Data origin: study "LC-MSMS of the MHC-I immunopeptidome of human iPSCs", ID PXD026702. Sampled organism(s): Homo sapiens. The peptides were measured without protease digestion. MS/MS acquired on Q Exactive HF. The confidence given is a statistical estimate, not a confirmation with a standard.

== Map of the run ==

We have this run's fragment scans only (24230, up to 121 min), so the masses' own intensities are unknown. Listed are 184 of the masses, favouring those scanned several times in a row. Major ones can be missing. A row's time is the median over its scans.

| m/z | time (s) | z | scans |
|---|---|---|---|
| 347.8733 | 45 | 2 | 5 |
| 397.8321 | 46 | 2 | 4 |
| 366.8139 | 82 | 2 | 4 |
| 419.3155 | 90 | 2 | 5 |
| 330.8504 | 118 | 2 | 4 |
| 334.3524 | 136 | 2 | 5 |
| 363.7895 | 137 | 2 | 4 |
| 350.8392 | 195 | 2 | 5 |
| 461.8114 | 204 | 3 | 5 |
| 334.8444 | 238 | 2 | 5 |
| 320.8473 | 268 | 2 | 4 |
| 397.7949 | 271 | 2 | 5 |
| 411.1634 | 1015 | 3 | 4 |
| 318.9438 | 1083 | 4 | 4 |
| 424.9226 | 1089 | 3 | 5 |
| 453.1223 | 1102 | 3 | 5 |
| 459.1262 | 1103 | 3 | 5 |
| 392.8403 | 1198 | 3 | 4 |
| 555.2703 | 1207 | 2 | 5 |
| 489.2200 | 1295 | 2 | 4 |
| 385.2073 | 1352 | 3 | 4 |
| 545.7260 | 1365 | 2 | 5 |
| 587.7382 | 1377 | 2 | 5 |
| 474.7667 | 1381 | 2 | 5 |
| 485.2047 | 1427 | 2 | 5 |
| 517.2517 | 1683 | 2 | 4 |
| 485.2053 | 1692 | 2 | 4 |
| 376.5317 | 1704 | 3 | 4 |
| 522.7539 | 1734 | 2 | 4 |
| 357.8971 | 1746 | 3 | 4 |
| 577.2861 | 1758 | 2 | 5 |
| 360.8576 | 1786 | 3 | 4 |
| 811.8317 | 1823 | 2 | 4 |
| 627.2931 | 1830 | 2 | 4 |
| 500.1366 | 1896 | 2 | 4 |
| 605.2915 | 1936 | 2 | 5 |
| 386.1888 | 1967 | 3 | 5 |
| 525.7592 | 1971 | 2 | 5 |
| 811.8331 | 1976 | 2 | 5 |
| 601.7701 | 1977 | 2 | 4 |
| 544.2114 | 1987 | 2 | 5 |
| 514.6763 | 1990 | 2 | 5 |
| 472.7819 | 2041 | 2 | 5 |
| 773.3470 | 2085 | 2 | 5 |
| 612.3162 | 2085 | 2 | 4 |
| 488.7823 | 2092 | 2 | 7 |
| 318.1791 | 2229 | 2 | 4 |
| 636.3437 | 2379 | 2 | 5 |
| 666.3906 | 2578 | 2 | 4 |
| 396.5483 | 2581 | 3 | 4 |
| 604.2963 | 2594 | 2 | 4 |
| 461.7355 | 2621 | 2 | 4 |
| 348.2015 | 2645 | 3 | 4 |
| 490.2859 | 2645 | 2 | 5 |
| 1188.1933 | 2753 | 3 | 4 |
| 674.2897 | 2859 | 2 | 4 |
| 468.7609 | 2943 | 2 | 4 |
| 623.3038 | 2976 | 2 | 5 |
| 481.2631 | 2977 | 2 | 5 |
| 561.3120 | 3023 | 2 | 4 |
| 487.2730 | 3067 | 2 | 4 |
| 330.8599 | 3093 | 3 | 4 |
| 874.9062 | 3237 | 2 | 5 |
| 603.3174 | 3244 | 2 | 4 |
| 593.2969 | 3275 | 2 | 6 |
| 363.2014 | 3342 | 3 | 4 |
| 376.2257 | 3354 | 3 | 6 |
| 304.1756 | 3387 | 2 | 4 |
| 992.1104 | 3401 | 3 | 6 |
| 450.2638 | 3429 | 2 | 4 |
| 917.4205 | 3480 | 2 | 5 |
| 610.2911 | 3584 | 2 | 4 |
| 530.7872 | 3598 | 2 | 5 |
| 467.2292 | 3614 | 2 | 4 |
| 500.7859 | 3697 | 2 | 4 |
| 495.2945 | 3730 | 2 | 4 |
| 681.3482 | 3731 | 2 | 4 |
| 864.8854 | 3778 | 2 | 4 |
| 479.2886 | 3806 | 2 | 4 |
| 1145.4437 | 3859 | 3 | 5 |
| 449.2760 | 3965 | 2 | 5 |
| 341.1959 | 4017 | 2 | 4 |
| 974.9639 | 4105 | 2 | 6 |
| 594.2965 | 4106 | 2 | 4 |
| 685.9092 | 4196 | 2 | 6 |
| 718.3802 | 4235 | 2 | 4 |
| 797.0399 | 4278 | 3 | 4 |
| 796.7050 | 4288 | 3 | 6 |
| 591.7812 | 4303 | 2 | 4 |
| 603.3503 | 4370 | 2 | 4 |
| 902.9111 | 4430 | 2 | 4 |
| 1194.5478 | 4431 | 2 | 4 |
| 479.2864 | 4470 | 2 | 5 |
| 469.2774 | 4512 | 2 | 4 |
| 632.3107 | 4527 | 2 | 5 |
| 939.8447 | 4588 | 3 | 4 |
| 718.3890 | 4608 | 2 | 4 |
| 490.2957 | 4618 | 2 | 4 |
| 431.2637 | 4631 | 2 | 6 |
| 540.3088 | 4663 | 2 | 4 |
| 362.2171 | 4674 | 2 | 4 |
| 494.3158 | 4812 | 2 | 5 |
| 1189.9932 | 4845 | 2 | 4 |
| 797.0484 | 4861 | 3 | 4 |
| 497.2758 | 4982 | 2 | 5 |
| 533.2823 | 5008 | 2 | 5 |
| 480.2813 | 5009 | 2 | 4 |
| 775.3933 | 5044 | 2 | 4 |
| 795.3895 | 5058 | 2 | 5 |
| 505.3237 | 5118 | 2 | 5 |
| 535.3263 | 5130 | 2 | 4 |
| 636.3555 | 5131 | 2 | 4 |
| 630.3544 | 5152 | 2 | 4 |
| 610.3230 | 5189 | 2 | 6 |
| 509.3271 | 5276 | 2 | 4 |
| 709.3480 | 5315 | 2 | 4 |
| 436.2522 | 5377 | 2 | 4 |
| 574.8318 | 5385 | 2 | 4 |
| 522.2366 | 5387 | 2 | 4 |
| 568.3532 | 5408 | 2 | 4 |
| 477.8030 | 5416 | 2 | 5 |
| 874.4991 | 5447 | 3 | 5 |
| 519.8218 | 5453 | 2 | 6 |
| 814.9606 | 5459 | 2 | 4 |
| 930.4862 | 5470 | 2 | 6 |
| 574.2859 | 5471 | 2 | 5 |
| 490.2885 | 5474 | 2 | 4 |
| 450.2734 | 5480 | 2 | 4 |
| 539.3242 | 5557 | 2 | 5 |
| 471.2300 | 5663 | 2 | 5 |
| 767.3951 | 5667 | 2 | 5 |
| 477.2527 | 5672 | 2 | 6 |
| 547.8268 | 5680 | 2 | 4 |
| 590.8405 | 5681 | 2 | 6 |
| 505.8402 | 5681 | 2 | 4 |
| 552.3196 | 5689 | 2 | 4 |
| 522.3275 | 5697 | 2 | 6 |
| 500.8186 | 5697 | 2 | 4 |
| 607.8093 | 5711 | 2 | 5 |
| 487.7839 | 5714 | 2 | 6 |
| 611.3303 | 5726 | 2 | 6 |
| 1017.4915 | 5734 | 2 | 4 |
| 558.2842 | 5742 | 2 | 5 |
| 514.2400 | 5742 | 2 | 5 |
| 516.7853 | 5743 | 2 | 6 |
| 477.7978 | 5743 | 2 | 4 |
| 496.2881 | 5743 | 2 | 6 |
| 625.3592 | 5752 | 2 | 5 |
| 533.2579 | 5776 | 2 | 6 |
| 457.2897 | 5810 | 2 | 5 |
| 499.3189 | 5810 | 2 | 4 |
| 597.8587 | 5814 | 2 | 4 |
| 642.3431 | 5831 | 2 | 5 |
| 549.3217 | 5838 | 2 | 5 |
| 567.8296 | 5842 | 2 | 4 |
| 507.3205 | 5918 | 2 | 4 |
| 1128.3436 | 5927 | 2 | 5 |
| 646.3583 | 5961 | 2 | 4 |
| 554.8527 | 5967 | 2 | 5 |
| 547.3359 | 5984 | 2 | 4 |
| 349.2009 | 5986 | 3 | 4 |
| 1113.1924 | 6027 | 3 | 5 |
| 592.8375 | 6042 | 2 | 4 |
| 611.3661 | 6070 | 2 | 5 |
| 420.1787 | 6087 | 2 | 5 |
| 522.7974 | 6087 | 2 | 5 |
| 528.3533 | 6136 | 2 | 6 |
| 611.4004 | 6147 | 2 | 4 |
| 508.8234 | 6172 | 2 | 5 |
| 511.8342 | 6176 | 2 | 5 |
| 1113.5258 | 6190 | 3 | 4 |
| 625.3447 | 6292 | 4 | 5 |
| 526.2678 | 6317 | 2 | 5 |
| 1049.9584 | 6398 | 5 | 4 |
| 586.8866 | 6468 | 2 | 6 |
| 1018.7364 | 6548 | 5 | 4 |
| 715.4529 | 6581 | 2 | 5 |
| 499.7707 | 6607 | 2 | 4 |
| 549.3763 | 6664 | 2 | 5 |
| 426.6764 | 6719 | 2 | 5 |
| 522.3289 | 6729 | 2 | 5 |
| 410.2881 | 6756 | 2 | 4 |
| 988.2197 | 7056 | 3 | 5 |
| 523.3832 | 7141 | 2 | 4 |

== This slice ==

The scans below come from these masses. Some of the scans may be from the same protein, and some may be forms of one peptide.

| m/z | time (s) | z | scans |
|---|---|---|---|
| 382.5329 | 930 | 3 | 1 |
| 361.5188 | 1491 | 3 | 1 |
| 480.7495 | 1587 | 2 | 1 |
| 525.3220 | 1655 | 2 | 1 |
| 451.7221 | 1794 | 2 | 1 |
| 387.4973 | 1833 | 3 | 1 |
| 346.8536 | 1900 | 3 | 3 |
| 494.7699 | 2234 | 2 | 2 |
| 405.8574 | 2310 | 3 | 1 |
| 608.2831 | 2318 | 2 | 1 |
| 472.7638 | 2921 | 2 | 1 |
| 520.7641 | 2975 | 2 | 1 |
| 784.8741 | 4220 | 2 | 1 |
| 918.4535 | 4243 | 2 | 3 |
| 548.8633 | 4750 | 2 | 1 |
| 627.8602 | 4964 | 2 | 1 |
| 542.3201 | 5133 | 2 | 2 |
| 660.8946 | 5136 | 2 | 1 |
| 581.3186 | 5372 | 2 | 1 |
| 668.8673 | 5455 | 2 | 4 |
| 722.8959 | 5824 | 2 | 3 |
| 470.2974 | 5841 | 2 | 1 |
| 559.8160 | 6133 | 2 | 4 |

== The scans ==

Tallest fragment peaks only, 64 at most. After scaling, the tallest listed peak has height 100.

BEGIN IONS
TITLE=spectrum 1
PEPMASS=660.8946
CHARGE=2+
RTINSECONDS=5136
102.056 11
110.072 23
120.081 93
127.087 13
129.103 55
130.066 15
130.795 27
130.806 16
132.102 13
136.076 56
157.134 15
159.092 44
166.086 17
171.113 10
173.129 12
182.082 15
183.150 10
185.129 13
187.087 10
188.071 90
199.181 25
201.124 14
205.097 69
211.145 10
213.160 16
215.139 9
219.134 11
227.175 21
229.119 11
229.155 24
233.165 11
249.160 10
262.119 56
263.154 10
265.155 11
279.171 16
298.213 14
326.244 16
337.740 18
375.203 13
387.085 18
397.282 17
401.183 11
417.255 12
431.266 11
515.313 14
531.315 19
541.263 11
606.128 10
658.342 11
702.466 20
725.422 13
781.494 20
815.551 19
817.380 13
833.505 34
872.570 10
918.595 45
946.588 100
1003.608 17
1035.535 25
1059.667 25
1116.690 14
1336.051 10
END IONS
Putative IDs:
#1 FPHKPIILIGW	0.90
Source protein: KAT8 regulatory NSL complex subunit 3 (KANSL3, Q9P2N6)
Peak assignments:
  205.097 y1
  262.119 y2
  375.203 y3
  833.505 b7
  417.255 b7++
  946.588 b8
  1059.667 b9
  1116.690 b10
  187.087 y1-H2O
  918.595 a8
  397.282 int ILIG
  110.072 immonium H
  120.081 immonium F
  159.092 immonium W

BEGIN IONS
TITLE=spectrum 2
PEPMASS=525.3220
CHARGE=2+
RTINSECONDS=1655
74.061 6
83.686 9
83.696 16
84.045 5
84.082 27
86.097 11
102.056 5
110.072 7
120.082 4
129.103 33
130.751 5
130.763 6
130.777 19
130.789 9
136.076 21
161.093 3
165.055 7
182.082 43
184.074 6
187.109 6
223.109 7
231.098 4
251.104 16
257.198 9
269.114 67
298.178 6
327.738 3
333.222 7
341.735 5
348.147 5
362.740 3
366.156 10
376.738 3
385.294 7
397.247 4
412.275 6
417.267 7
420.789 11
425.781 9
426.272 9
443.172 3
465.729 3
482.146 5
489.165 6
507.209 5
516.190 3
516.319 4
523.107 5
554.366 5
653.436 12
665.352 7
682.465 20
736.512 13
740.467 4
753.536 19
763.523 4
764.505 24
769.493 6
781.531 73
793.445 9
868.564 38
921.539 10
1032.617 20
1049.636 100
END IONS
Putative IDs:
#1 KKKPTVVSY	0.99
Source protein: Methylcytosine dioxygenase TET1 (TET1, Q8NFU7)
Peak assignments:
  182.082 y1
  269.114 y2
  665.352 y6
  793.445 y7
  921.539 y8
  257.198 b2
  385.294 b3
  682.465 b6
  341.735 b6++
  781.531 b7
  868.564 b8
  251.104 y2-H2O
  333.222 b6-NH3++
  763.523 b7-H2O
  764.505 b7-NH3
  425.781 b8-H2O++
  426.272 b8-NH3++
  753.536 a7
  516.319 p-H2O++
  1049.636 p
  187.109 int VS
  298.178 int PTV
  397.247 int PTVV
  74.061 immonium T
  84.082 immonium K-NH3
  136.076 immonium Y

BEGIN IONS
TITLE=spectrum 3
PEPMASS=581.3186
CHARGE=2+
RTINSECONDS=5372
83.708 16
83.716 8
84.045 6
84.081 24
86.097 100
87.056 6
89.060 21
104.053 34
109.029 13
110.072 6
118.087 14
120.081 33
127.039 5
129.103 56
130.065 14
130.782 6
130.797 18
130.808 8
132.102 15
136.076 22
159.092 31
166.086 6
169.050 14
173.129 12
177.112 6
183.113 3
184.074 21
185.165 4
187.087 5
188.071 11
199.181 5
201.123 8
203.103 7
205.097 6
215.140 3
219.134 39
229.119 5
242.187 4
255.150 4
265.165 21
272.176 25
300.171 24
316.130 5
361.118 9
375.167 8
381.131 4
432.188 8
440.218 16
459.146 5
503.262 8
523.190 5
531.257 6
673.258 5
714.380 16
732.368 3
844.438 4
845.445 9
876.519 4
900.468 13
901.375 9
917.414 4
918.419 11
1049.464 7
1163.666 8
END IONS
Putative IDs:
#1 WLLPYNGVTV	0.90
Source protein: General transcription factor 3C polypeptide 2 (GTF3C2, Q8WUA4)
Peak assignments:
  118.087 y1
  219.134 y2
  300.171 b2
  844.438 b7
  201.123 y2-H2O
  732.368 y7-NH3
  845.445 y8-NH3
  272.176 a2
  375.167 int PYN
  432.188 int PYNG
  531.257 int PYNGV
  86.097 immonium L/I
  87.056 immonium N
  136.076 immonium Y
  159.092 immonium W

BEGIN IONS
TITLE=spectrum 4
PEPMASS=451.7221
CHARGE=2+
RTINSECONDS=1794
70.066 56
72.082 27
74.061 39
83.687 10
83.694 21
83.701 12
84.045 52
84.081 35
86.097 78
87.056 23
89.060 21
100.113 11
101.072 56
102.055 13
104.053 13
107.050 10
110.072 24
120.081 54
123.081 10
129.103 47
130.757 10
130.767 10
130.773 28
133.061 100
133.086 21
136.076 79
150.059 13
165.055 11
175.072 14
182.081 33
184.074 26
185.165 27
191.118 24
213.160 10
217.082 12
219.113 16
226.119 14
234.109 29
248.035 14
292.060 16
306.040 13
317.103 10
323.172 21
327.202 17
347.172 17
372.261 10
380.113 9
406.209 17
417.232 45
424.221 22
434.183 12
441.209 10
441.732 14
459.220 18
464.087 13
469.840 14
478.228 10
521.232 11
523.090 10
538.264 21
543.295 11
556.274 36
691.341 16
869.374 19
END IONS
Putative IDs:
#1 FAQPPGATN	0.99
Source protein: Probable ATP-dependent RNA helicase DDX17 (DDX17, Q92841)
Peak assignments:
  133.061 y1
  234.109 y2
  459.220 y5
  556.274 y6
  219.113 b2
  347.172 b3
  217.082 y2-NH3
  441.209 y5-H2O
  538.264 y6-H2O
  191.118 a2
  226.119 int PGA
  323.172 int QPP
  424.221 int PPGAT
  70.066 immonium P
  74.061 immonium T
  84.045 immonium Q-NH3
  87.056 immonium N
  101.072 immonium Q
  120.081 immonium F

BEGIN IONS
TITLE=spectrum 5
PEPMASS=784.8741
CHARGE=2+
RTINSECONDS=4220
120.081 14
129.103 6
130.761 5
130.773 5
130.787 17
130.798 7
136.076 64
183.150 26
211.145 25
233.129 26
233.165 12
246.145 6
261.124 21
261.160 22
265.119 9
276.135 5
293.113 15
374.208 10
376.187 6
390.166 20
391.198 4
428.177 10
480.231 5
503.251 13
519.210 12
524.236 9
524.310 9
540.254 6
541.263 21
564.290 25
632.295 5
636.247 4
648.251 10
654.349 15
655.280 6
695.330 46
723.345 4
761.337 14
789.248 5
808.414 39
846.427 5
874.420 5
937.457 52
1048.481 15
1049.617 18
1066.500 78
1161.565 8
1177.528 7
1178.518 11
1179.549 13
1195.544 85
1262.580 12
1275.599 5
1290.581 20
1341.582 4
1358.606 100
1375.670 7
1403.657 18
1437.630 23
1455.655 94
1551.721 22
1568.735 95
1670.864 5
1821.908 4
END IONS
Putative IDs:
#1 LPYEEEIMRNQF	0.99
Source protein: Pre-mRNA-splicing factor SYF1 (XAB2, Q9HCS7)
Peak assignments:
  564.290 y4
  695.330 y5
  808.414 y6
  937.457 y7
  1066.500 y8
  1195.544 y9
  1358.606 y10
  1455.655 y11
  211.145 b2
  374.208 b3
  503.251 b4
  632.295 b5
  761.337 b6
  874.420 b7
  1161.565 b9
  1275.599 b10
  1403.657 b11
  276.135 y2-H2O
  1048.481 y8-H2O
  1177.528 y9-H2O
  1178.518 y9-NH3
  1341.582 y10-NH3
  183.150 a2
  846.427 a7
  1375.670 a11
  1568.735 p
  233.129 int PY-CO
  261.124 int PY
  265.119 int YE-CO
  293.113 int YE
  390.166 int PYE
  519.210 int PYEE
  648.251 int PYEEE
  120.081 immonium F
  136.076 immonium Y

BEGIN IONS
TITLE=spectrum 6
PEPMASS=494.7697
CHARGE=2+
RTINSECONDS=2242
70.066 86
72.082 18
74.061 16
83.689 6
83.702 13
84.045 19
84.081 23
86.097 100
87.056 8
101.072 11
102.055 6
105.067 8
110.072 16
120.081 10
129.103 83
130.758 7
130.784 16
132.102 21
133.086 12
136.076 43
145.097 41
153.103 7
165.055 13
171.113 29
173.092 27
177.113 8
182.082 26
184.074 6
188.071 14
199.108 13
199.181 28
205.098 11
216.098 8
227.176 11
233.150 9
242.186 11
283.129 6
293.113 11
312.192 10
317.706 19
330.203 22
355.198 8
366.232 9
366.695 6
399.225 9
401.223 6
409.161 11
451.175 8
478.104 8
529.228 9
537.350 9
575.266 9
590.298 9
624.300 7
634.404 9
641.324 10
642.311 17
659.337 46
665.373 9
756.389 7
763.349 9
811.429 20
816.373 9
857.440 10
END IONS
Putative IDs:
#1 IKTDSNPTL	0.80
Source protein: F-box only protein 11 (FBXO11, Q86XK2), if the peptide is right
Peak assignments:
  132.102 y1
  233.150 y2
  330.203 y3
  242.186 b2
  659.337 b6
  756.389 b7
  857.440 b8
  312.192 y3-H2O
  641.324 b6-H2O
  642.311 b6-NH3
  70.066 immonium P
  74.061 immonium T
  84.081 immonium K-NH3
  86.097 immonium L/I
  87.056 immonium N

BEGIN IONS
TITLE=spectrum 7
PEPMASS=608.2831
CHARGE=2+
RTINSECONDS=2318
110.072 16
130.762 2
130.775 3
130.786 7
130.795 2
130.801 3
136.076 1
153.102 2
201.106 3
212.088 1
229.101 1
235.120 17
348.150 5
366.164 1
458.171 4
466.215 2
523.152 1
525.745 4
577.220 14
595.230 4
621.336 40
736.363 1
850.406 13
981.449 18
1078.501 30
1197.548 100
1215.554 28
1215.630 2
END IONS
Putative IDs:
#1 HPMNDPTRTF	0.99
Source protein: Glycosylated lysosomal membrane protein (GLMP, Q8WWB7)
Peak assignments:
  621.336 y5
  736.363 y6
  850.406 y7
  981.449 y8
  1078.501 y9
  235.120 b2
  366.164 b3
  595.230 b5
  525.745 b9++
  348.150 b3-H2O
  577.220 b5-H2O
  466.215 b8-H2O++
  1215.554 p
  201.106 int PM-CO
  229.101 int PM
  458.171 int PMND
  110.072 immonium H

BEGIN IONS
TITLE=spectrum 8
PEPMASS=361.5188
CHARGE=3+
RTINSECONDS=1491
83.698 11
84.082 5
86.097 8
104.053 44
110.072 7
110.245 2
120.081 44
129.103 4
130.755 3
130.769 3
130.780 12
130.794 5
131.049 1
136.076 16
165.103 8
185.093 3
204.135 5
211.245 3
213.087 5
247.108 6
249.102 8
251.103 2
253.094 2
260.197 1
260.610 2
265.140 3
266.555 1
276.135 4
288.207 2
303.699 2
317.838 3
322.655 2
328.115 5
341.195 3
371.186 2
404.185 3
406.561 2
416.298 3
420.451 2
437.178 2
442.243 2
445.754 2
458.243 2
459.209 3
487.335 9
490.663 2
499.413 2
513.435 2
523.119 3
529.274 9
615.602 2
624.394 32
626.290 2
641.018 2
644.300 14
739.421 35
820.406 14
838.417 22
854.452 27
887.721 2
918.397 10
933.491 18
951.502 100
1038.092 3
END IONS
Putative IDs:
#1 MPDDHARKI	0.99
Source protein: Tetratricopeptide repeat protein 17 (TTC17, Q96AE7)
Peak assignments:
  260.197 y2
  416.298 y3
  487.335 y4
  624.394 y5
  739.421 y6
  854.452 y7
  951.502 y8
  317.838 y8+++
  933.491 y8-H2O
  185.093 int PD-CO
  213.087 int PD
  253.094 int DH
  328.115 int PDD
  84.082 immonium K-NH3
  86.097 immonium L/I
  104.053 immonium M
  110.072 immonium H
Likely co-fragmented peptide: FQYDSTHGK, 3+, precursor 361.50. Ions: y2 204.135, b2 276.135, y3 341.195, y4 442.243, y5 529.274, y6 644.300

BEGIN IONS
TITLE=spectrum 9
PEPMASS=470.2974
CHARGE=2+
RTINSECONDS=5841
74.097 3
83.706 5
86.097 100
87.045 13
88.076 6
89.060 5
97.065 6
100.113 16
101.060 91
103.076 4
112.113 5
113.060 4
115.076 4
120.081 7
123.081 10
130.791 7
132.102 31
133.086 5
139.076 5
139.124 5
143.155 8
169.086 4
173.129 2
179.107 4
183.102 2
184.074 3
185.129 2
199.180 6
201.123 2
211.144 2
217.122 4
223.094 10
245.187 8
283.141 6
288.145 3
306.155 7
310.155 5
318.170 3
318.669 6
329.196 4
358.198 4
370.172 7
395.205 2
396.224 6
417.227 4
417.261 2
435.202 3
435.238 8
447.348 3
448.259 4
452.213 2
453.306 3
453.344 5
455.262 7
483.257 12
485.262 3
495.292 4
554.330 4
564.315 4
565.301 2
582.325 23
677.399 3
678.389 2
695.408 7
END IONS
Putative IDs:
#1 GPQSLVILL	0.45
#2 LPANSVLLI	0.40
The evidence is split between these peptides.
Peak assignments for the leading candidate:
  132.102 y1
  245.187 y2
  283.141 b3
  370.172 b4
  483.257 b5
  582.325 b6
  695.408 b7
  564.315 b6-H2O
  565.301 b6-NH3
  677.399 b7-H2O
  678.389 b7-NH3
  455.262 a5
  554.330 a6
  86.097 immonium L/I

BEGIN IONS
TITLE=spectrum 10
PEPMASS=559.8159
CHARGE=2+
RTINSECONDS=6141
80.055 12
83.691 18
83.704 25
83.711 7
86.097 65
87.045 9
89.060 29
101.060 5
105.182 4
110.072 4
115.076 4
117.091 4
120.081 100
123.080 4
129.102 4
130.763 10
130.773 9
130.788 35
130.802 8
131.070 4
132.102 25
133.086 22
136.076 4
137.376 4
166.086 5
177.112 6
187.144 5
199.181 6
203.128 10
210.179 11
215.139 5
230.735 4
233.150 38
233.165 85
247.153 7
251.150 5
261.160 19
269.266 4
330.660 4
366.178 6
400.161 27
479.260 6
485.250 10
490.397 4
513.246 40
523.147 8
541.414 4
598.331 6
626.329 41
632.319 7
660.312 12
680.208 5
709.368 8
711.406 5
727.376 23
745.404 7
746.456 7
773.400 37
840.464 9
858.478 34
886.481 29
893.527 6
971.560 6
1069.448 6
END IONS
Putative IDs:
#1 FLFDHLLTL	0.99
Source protein: Eukaryotic translation initiation factor 3 subunit M (EIF3M, Q7L2H7)
Peak assignments:
  132.102 y1
  233.150 y2
  711.406 y6
  858.478 y7
  971.560 y8
  261.160 b2
  660.312 b5
  330.660 b5++
  773.400 b6
  886.481 b7
  215.139 y2-H2O
  840.464 y7-H2O
  233.165 a2
  632.319 a5
  745.404 a6
  251.150 int HL
  366.178 int DHL
  400.161 int FDH
  479.260 int DHLL
  513.246 int LFDH
  86.097 immonium L/I
  110.072 immonium H
  120.081 immonium F

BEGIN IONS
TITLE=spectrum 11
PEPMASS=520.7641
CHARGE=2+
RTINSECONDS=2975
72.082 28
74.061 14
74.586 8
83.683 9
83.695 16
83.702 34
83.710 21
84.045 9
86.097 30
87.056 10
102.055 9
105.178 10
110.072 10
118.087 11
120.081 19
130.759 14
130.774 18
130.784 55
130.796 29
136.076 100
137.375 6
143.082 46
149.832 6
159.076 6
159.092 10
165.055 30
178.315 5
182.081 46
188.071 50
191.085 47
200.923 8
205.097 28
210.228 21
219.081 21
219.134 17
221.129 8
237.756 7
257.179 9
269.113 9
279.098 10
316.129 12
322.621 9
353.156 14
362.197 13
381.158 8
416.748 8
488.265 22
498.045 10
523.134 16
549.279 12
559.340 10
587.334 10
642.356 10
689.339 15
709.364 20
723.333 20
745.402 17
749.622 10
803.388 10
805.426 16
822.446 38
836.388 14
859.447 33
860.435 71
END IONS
Putative IDs:
#1 SMIRVGTNY	0.99
Source protein: REST corepressor 2 (RCOR2, Q8IZ40)
Peak assignments:
  182.081 y1
  709.364 y6
  822.446 y7
  219.081 b2
  488.265 b4
  587.334 b5
  745.402 b7
  859.447 b8
  279.098 y2-NH3
  805.426 y7-NH3
  191.085 a2
  559.340 a5
  72.082 immonium V
  74.061 immonium T
  86.097 immonium L/I
  87.056 immonium N
  136.076 immonium Y

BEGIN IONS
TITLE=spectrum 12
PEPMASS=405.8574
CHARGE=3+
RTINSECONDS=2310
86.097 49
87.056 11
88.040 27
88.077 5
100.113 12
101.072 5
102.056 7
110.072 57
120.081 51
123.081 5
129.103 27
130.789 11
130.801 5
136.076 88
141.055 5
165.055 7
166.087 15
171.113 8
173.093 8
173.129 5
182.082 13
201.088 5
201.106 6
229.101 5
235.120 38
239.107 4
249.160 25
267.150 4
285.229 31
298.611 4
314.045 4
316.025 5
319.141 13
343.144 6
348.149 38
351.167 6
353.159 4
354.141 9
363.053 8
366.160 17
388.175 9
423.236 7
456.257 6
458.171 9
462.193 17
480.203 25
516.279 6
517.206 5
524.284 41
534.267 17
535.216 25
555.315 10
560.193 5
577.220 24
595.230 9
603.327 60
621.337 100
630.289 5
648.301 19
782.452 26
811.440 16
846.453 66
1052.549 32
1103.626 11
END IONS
The same neutral mass as scan 7, in a different charge state and at about the same time. Shared peaks include that scan's b2, b3, b5 and y5.
Putative IDs:
#1 HPMNDPTRTF	0.99
Source protein: Glycosylated lysosomal membrane protein (GLMP, Q8WWB7)
Peak assignments:
  166.087 y1
  423.236 y3
  524.284 y4
  621.337 y5
  235.120 b2
  366.160 b3
  480.203 b4
  595.230 b5
  603.327 y5-H2O
  348.149 b3-H2O
  462.193 b4-H2O
  577.220 b5-H2O
  201.106 int PM-CO
  229.101 int PM
  343.144 int PMN
  456.257 int PTRT
  458.171 int PMND
  87.056 immonium N
  88.040 immonium D
  110.072 immonium H
  120.081 immonium F

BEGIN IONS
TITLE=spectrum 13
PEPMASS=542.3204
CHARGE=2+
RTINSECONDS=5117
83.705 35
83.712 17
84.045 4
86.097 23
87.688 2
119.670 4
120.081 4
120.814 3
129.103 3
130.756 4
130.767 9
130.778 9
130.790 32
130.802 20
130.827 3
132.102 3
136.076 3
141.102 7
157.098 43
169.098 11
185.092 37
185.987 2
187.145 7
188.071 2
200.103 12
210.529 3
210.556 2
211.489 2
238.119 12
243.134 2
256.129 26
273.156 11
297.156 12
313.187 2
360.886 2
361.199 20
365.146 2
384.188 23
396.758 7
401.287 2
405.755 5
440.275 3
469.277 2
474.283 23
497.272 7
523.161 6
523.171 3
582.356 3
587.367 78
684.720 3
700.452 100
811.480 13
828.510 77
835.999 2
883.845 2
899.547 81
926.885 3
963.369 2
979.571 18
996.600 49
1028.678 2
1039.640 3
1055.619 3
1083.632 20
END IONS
Putative IDs:
#1 SPAQILLRW	0.99
Source protein: Aldo-keto reductase family 1 member A1 (AKR1A1, P14550)
Peak assignments:
  361.199 y2
  474.283 y3
  587.367 y4
  700.452 y5
  828.510 y6
  899.547 y7
  996.600 y8
  185.092 b2
  256.129 b3
  384.188 b4
  497.272 b5
  440.275 b8++
  811.480 y6-NH3
  979.571 y8-NH3
  238.119 b3-H2O
  157.098 a2
  469.277 a5
  1083.632 p
  141.102 int PA-CO
  169.098 int PA
  200.103 int AQ
  297.156 int PAQ
  313.187 int AQI
  84.045 immonium Q-NH3
  86.097 immonium L/I

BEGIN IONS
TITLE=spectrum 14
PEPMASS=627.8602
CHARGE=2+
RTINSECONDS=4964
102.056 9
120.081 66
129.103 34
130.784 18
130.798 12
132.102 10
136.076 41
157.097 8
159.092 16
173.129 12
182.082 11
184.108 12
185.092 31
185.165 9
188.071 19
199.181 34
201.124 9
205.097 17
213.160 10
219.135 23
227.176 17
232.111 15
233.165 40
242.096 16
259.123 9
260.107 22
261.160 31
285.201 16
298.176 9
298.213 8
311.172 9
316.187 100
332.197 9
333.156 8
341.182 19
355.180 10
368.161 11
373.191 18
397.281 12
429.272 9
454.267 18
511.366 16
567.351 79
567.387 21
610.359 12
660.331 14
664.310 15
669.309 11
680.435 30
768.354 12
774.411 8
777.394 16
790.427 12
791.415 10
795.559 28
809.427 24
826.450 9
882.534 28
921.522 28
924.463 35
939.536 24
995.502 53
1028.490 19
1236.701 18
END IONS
Putative IDs:
#1 QMLPDKLIPSL	0.99
Source protein: REST corepressor 2 (RCOR2, Q8IZ40)
Peak assignments:
  132.102 y1
  219.135 y2
  316.187 y3
  429.272 y4
  882.534 y8
  260.107 b2
  373.191 b3
  826.450 b7
  939.536 b8
  201.124 y2-H2O
  298.176 y3-H2O
  242.096 b2-H2O
  355.180 b3-H2O
  809.427 b7-NH3
  921.522 b8-H2O
  232.111 a2
  341.182 int PDK
  454.267 int LPDK
  567.351 int PDKLI

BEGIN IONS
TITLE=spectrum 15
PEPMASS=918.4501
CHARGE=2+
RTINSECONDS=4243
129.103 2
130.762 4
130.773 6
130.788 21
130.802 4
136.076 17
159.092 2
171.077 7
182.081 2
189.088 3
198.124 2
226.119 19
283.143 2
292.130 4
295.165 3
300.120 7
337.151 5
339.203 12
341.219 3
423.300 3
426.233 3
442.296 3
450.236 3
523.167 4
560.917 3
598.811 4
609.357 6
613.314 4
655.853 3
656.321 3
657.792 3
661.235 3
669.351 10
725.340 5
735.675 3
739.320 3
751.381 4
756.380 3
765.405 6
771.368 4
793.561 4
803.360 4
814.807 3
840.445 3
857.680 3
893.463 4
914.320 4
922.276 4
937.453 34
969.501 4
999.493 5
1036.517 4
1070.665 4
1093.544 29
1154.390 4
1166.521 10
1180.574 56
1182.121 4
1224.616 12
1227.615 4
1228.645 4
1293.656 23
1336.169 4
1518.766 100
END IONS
Putative IDs:
#1 STEPQLSGVGDRQWLY	0.99
Source protein: Thymus-specific serine protease (PRSS16, Q9NQE7)
Peak assignments:
  182.081 y1
  295.165 y2
  765.405 y5
  937.453 y7
  1036.517 y8
  1093.544 y9
  1180.574 y10
  1293.656 y11
  1518.766 y13
  189.088 b2
  656.321 b6
  771.368 b14++
  751.381 y13-NH3++
  171.077 b2-H2O
  300.120 b3-H2O
  725.340 b7-H2O
  198.124 int PQ-CO
  226.119 int PQ
  339.203 int PQL
  426.233 int PQLS
  136.076 immonium Y
  159.092 immonium W

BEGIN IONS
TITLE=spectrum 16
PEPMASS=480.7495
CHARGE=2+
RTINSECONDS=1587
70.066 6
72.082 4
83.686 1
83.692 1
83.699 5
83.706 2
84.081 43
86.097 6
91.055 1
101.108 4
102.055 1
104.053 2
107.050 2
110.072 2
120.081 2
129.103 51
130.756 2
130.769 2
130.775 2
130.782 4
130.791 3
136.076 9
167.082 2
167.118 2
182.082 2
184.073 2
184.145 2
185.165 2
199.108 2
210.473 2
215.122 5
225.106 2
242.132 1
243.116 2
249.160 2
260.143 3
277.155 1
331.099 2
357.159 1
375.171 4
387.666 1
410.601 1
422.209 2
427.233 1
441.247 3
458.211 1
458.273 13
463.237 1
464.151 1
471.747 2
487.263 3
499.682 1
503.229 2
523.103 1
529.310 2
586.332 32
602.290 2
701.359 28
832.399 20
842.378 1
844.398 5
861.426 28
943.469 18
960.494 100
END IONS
Putative IDs:
#1 KMDGAPSRV	0.99
Source protein: Polypyrimidine tract-binding protein 2 (PTBP2, Q9UKA9)
Peak assignments:
  458.273 y4
  529.310 y5
  586.332 y6
  701.359 y7
  832.399 y8
  260.143 b2
  375.171 b3
  503.229 b5
  422.209 b8++
  441.247 y4-NH3
  242.132 b2-H2O
  243.116 b2-NH3
  357.159 b3-H2O
  101.108 a1
  471.747 p-H2O++
  960.494 p
  70.066 immonium P
  72.082 immonium V
  84.081 immonium K-NH3
  104.053 immonium M

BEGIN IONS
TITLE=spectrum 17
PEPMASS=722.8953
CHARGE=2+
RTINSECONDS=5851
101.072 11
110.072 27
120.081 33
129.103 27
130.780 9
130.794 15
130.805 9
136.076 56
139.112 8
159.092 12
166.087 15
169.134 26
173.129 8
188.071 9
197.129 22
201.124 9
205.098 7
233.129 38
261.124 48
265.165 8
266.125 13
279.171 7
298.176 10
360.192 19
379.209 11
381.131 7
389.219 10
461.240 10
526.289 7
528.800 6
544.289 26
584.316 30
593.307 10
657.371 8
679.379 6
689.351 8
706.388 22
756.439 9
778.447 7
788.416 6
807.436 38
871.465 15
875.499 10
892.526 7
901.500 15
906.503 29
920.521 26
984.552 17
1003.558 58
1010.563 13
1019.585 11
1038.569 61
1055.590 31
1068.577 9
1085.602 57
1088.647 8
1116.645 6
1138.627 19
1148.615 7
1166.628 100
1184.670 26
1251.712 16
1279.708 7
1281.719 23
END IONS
Putative IDs:
#1 YPVTLDVLHQIF	0.99
Source protein: Polypyrimidine tract-binding protein 2 (PTBP2, Q9UKA9) (or a close relative)
Peak assignments:
  166.087 y1
  279.171 y2
  544.289 y4
  657.371 y5
  756.439 y6
  871.465 y7
  984.552 y8
  1085.602 y9
  1184.670 y10
  1281.719 y11
  261.124 b2
  360.192 b3
  461.240 b4
  689.351 b6
  788.416 b7
  901.500 b8
  1038.569 b9
  1166.628 b10
  1279.708 b11
  389.219 y3-H2O
  1068.577 y9-NH3
  1148.615 b10-H2O
  233.129 a2
  1010.563 a9
  1138.627 a10
  1251.712 a11
  169.134 int PV-CO
  173.129 int VT-CO
  197.129 int PV
  201.124 int VT
  266.125 int HQ
  298.176 int PVT
  379.209 int LHQ
  526.289 int PVTLD
  101.072 immonium Q
  110.072 immonium H
  120.081 immonium F
  136.076 immonium Y

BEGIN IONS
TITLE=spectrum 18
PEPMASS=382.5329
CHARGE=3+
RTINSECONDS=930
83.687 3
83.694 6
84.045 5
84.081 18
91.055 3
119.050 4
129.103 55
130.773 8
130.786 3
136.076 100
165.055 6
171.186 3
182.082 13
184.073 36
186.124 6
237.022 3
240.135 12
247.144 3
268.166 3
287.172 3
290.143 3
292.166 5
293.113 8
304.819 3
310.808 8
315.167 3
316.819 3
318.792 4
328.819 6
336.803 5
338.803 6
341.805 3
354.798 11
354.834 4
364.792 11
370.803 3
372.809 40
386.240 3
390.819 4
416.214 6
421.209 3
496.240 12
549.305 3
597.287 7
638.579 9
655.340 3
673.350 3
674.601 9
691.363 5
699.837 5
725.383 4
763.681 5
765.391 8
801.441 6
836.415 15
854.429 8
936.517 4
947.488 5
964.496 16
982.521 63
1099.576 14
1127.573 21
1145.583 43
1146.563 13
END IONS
Putative IDs:
#1 YKEKTGKEY	0.99
Source protein: Bifunctional glutamate/proline--tRNA ligase (EPRS1, P07814)
Peak assignments:
  182.082 y1
  496.240 y4
  597.287 y5
  725.383 y6
  854.429 y7
  982.521 y8
  292.166 b2
  421.209 b3
  549.305 b4
  293.113 y2-H2O
  290.143 y5-H2O++
  836.415 y7-H2O
  947.488 b8-NH3
  1145.583 p
  287.172 int KTG
  315.167 int GKE
  386.240 int KEK
  416.214 int EKTG
  84.045 immonium E-H2O
  84.081 immonium K-NH3
  136.076 immonium Y

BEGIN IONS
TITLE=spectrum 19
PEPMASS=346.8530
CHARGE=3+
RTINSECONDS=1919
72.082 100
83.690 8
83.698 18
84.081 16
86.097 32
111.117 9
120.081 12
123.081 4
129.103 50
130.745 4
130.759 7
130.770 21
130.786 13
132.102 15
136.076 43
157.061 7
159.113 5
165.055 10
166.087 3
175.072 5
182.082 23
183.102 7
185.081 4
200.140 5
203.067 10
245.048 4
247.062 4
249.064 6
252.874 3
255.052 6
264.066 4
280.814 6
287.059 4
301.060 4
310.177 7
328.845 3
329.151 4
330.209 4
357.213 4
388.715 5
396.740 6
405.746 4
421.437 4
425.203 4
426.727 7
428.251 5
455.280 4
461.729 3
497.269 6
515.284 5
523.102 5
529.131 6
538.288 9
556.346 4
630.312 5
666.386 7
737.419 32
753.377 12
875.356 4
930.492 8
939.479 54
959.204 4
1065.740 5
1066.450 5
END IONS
Putative IDs:
#1 VSDAKLDKY	0.99
Source protein: REST corepressor 2 (RCOR2, Q8IZ40)
Peak assignments:
  182.082 y1
  310.177 y2
  425.203 y3
  538.288 y4
  666.386 y5
  737.419 y6
  426.727 y7++
  939.479 y8
  461.729 y8-NH3++
  159.113 a2
  175.072 int SD-CO
  200.140 int AK
  203.067 int SD
  357.213 int KLD
  428.251 int DAKL
  72.082 immonium V
  84.081 immonium K-NH3
  86.097 immonium L/I
  136.076 immonium Y

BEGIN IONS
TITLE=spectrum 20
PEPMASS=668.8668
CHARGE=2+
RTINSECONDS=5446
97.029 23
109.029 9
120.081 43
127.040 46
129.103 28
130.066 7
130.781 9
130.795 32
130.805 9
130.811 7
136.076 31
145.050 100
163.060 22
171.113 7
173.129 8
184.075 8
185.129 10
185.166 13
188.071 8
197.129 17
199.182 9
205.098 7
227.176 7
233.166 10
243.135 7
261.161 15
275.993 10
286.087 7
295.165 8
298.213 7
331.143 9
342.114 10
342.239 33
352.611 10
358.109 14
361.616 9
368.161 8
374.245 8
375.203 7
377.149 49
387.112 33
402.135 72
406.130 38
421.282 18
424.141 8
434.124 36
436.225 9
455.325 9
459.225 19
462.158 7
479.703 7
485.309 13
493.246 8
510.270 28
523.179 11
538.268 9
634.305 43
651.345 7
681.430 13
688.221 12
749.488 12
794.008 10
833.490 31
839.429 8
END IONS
Putative IDs: no reliable match

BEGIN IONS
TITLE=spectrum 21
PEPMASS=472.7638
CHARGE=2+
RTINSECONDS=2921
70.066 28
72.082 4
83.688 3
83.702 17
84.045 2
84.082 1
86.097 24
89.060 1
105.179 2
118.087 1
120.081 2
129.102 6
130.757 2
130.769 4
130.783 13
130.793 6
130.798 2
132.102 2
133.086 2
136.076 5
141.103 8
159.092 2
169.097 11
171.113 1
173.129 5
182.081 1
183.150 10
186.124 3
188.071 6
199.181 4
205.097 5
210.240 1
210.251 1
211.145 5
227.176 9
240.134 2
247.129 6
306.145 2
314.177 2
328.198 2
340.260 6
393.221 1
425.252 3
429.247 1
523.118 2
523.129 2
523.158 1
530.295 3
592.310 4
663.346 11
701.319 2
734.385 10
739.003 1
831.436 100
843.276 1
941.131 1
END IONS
Putative IDs:
#1 LPAAGKTTW	0.99
Source protein: Heterogeneous nuclear ribonucleoprotein U-like protein 1 (HNRNPUL1, Q9BUJ2)
Peak assignments:
  205.097 y1
  306.145 y2
  592.310 y5
  663.346 y6
  734.385 y7
  831.436 y8
  211.145 b2
  183.150 a2
  141.103 int PA-CO
  169.097 int PA
  186.124 int GK
  240.134 int PAA
  328.198 int AAGK
  425.252 int PAAGK
  70.066 immonium P
  84.082 immonium K-NH3
  86.097 immonium L/I
  159.092 immonium W

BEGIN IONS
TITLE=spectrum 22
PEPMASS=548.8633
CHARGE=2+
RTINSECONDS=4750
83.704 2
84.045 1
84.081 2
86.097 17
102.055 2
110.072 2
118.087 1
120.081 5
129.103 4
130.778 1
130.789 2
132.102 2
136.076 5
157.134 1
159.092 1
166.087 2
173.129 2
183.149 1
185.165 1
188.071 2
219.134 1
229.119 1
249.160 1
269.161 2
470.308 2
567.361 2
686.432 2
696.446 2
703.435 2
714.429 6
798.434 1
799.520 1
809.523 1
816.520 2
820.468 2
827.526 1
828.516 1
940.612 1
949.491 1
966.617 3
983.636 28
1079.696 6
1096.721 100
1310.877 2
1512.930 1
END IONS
Putative IDs: no confident match

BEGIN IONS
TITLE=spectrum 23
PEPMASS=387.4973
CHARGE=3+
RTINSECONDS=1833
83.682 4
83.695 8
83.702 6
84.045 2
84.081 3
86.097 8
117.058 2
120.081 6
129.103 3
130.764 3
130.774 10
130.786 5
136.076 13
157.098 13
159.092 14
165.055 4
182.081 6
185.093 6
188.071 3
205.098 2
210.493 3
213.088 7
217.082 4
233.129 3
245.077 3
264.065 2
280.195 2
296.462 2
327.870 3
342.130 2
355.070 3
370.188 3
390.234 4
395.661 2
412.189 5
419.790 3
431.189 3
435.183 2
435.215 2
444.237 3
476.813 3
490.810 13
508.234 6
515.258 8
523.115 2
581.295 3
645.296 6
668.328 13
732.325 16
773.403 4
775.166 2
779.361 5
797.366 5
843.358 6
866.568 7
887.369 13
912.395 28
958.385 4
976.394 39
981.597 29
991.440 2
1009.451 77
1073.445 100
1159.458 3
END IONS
Putative IDs:
#1 SPDESHRM[+15.9949]W	0.99
Source protein: Periodic tryptophan protein 1 homolog (PWP1, Q13610)
Peak assignments:
  205.098 y1
  508.234 y3
  645.296 y4
  732.325 y5
  431.189 y6++
  976.394 y7
  1073.445 y8
  185.093 b2
  444.237 y3-CH4SO
  581.295 y4-CH4SO
  668.328 y5-CH4SO
  797.366 y6-CH4SO
  843.358 y6-H2O
  912.395 y7-CH4SO
  958.385 y7-H2O
  1009.451 y8-CH4SO
  157.098 a2
  342.130 int PDE
  84.045 immonium E-H2O
  159.092 immonium W

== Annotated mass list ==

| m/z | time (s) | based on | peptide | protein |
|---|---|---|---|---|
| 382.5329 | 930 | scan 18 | YKEKTGKEY | EPRS1 |
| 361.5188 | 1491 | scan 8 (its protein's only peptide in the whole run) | MPDDHARKI | TTC17 (rests on one peptide) |
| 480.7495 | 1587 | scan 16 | KMDGAPSRV | PTBP2 |
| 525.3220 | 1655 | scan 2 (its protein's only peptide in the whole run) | KKKPTVVSY | TET1 (rests on one peptide) |
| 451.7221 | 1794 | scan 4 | FAQPPGATN | DDX17 |
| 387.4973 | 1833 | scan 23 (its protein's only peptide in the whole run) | SPDESHRM[+15.9949]W | PWP1 (rests on one peptide) |
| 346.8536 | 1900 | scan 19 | VSDAKLDKY | RCOR2 |
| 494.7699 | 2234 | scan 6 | IKTDSNPTL (uncertain) | FBXO11, if the peptide is right |
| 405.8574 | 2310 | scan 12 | HPMNDPTRTF | GLMP |
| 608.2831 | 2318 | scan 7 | HPMNDPTRTF | GLMP |
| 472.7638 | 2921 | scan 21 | LPAAGKTTW | HNRNPUL1 |
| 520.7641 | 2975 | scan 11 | SMIRVGTNY | RCOR2 |
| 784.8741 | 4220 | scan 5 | LPYEEEIMRNQF | XAB2 |
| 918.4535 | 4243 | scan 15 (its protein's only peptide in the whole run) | STEPQLSGVGDRQWLY | PRSS16 (rests on one peptide) |
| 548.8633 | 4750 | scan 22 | not assigned | - |
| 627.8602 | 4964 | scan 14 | QMLPDKLIPSL | RCOR2 |
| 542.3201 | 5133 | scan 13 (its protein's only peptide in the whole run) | SPAQILLRW | AKR1A1 (rests on one peptide) |
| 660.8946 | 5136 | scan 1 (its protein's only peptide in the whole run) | FPHKPIILIGW | KANSL3 (rests on one peptide) |
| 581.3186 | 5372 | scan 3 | WLLPYNGVTV | GTF3C2 |
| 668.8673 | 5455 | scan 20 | not assigned | - |
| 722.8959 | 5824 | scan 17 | YPVTLDVLHQIF | PTBP2 (or a close relative) |
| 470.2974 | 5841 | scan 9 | GPQSLVILL (only a guess) | - |
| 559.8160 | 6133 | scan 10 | FLFDHLLTL | EIF3M |

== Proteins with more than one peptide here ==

- Scans 11, 14 and 19: 3 peptides of REST corepressor 2 (RCOR2, Q8IZ40). These scans cover residues 44-52, 84-92 and 159-169 of its 523 residues.
- Scans 16 and 17: 2 peptides of Polypyrimidine tract-binding protein 2 (PTBP2, Q9UKA9). These scans cover residues 52-60 and 190-201 of its 531 residues. 1 of the peptides could also come from a close relative.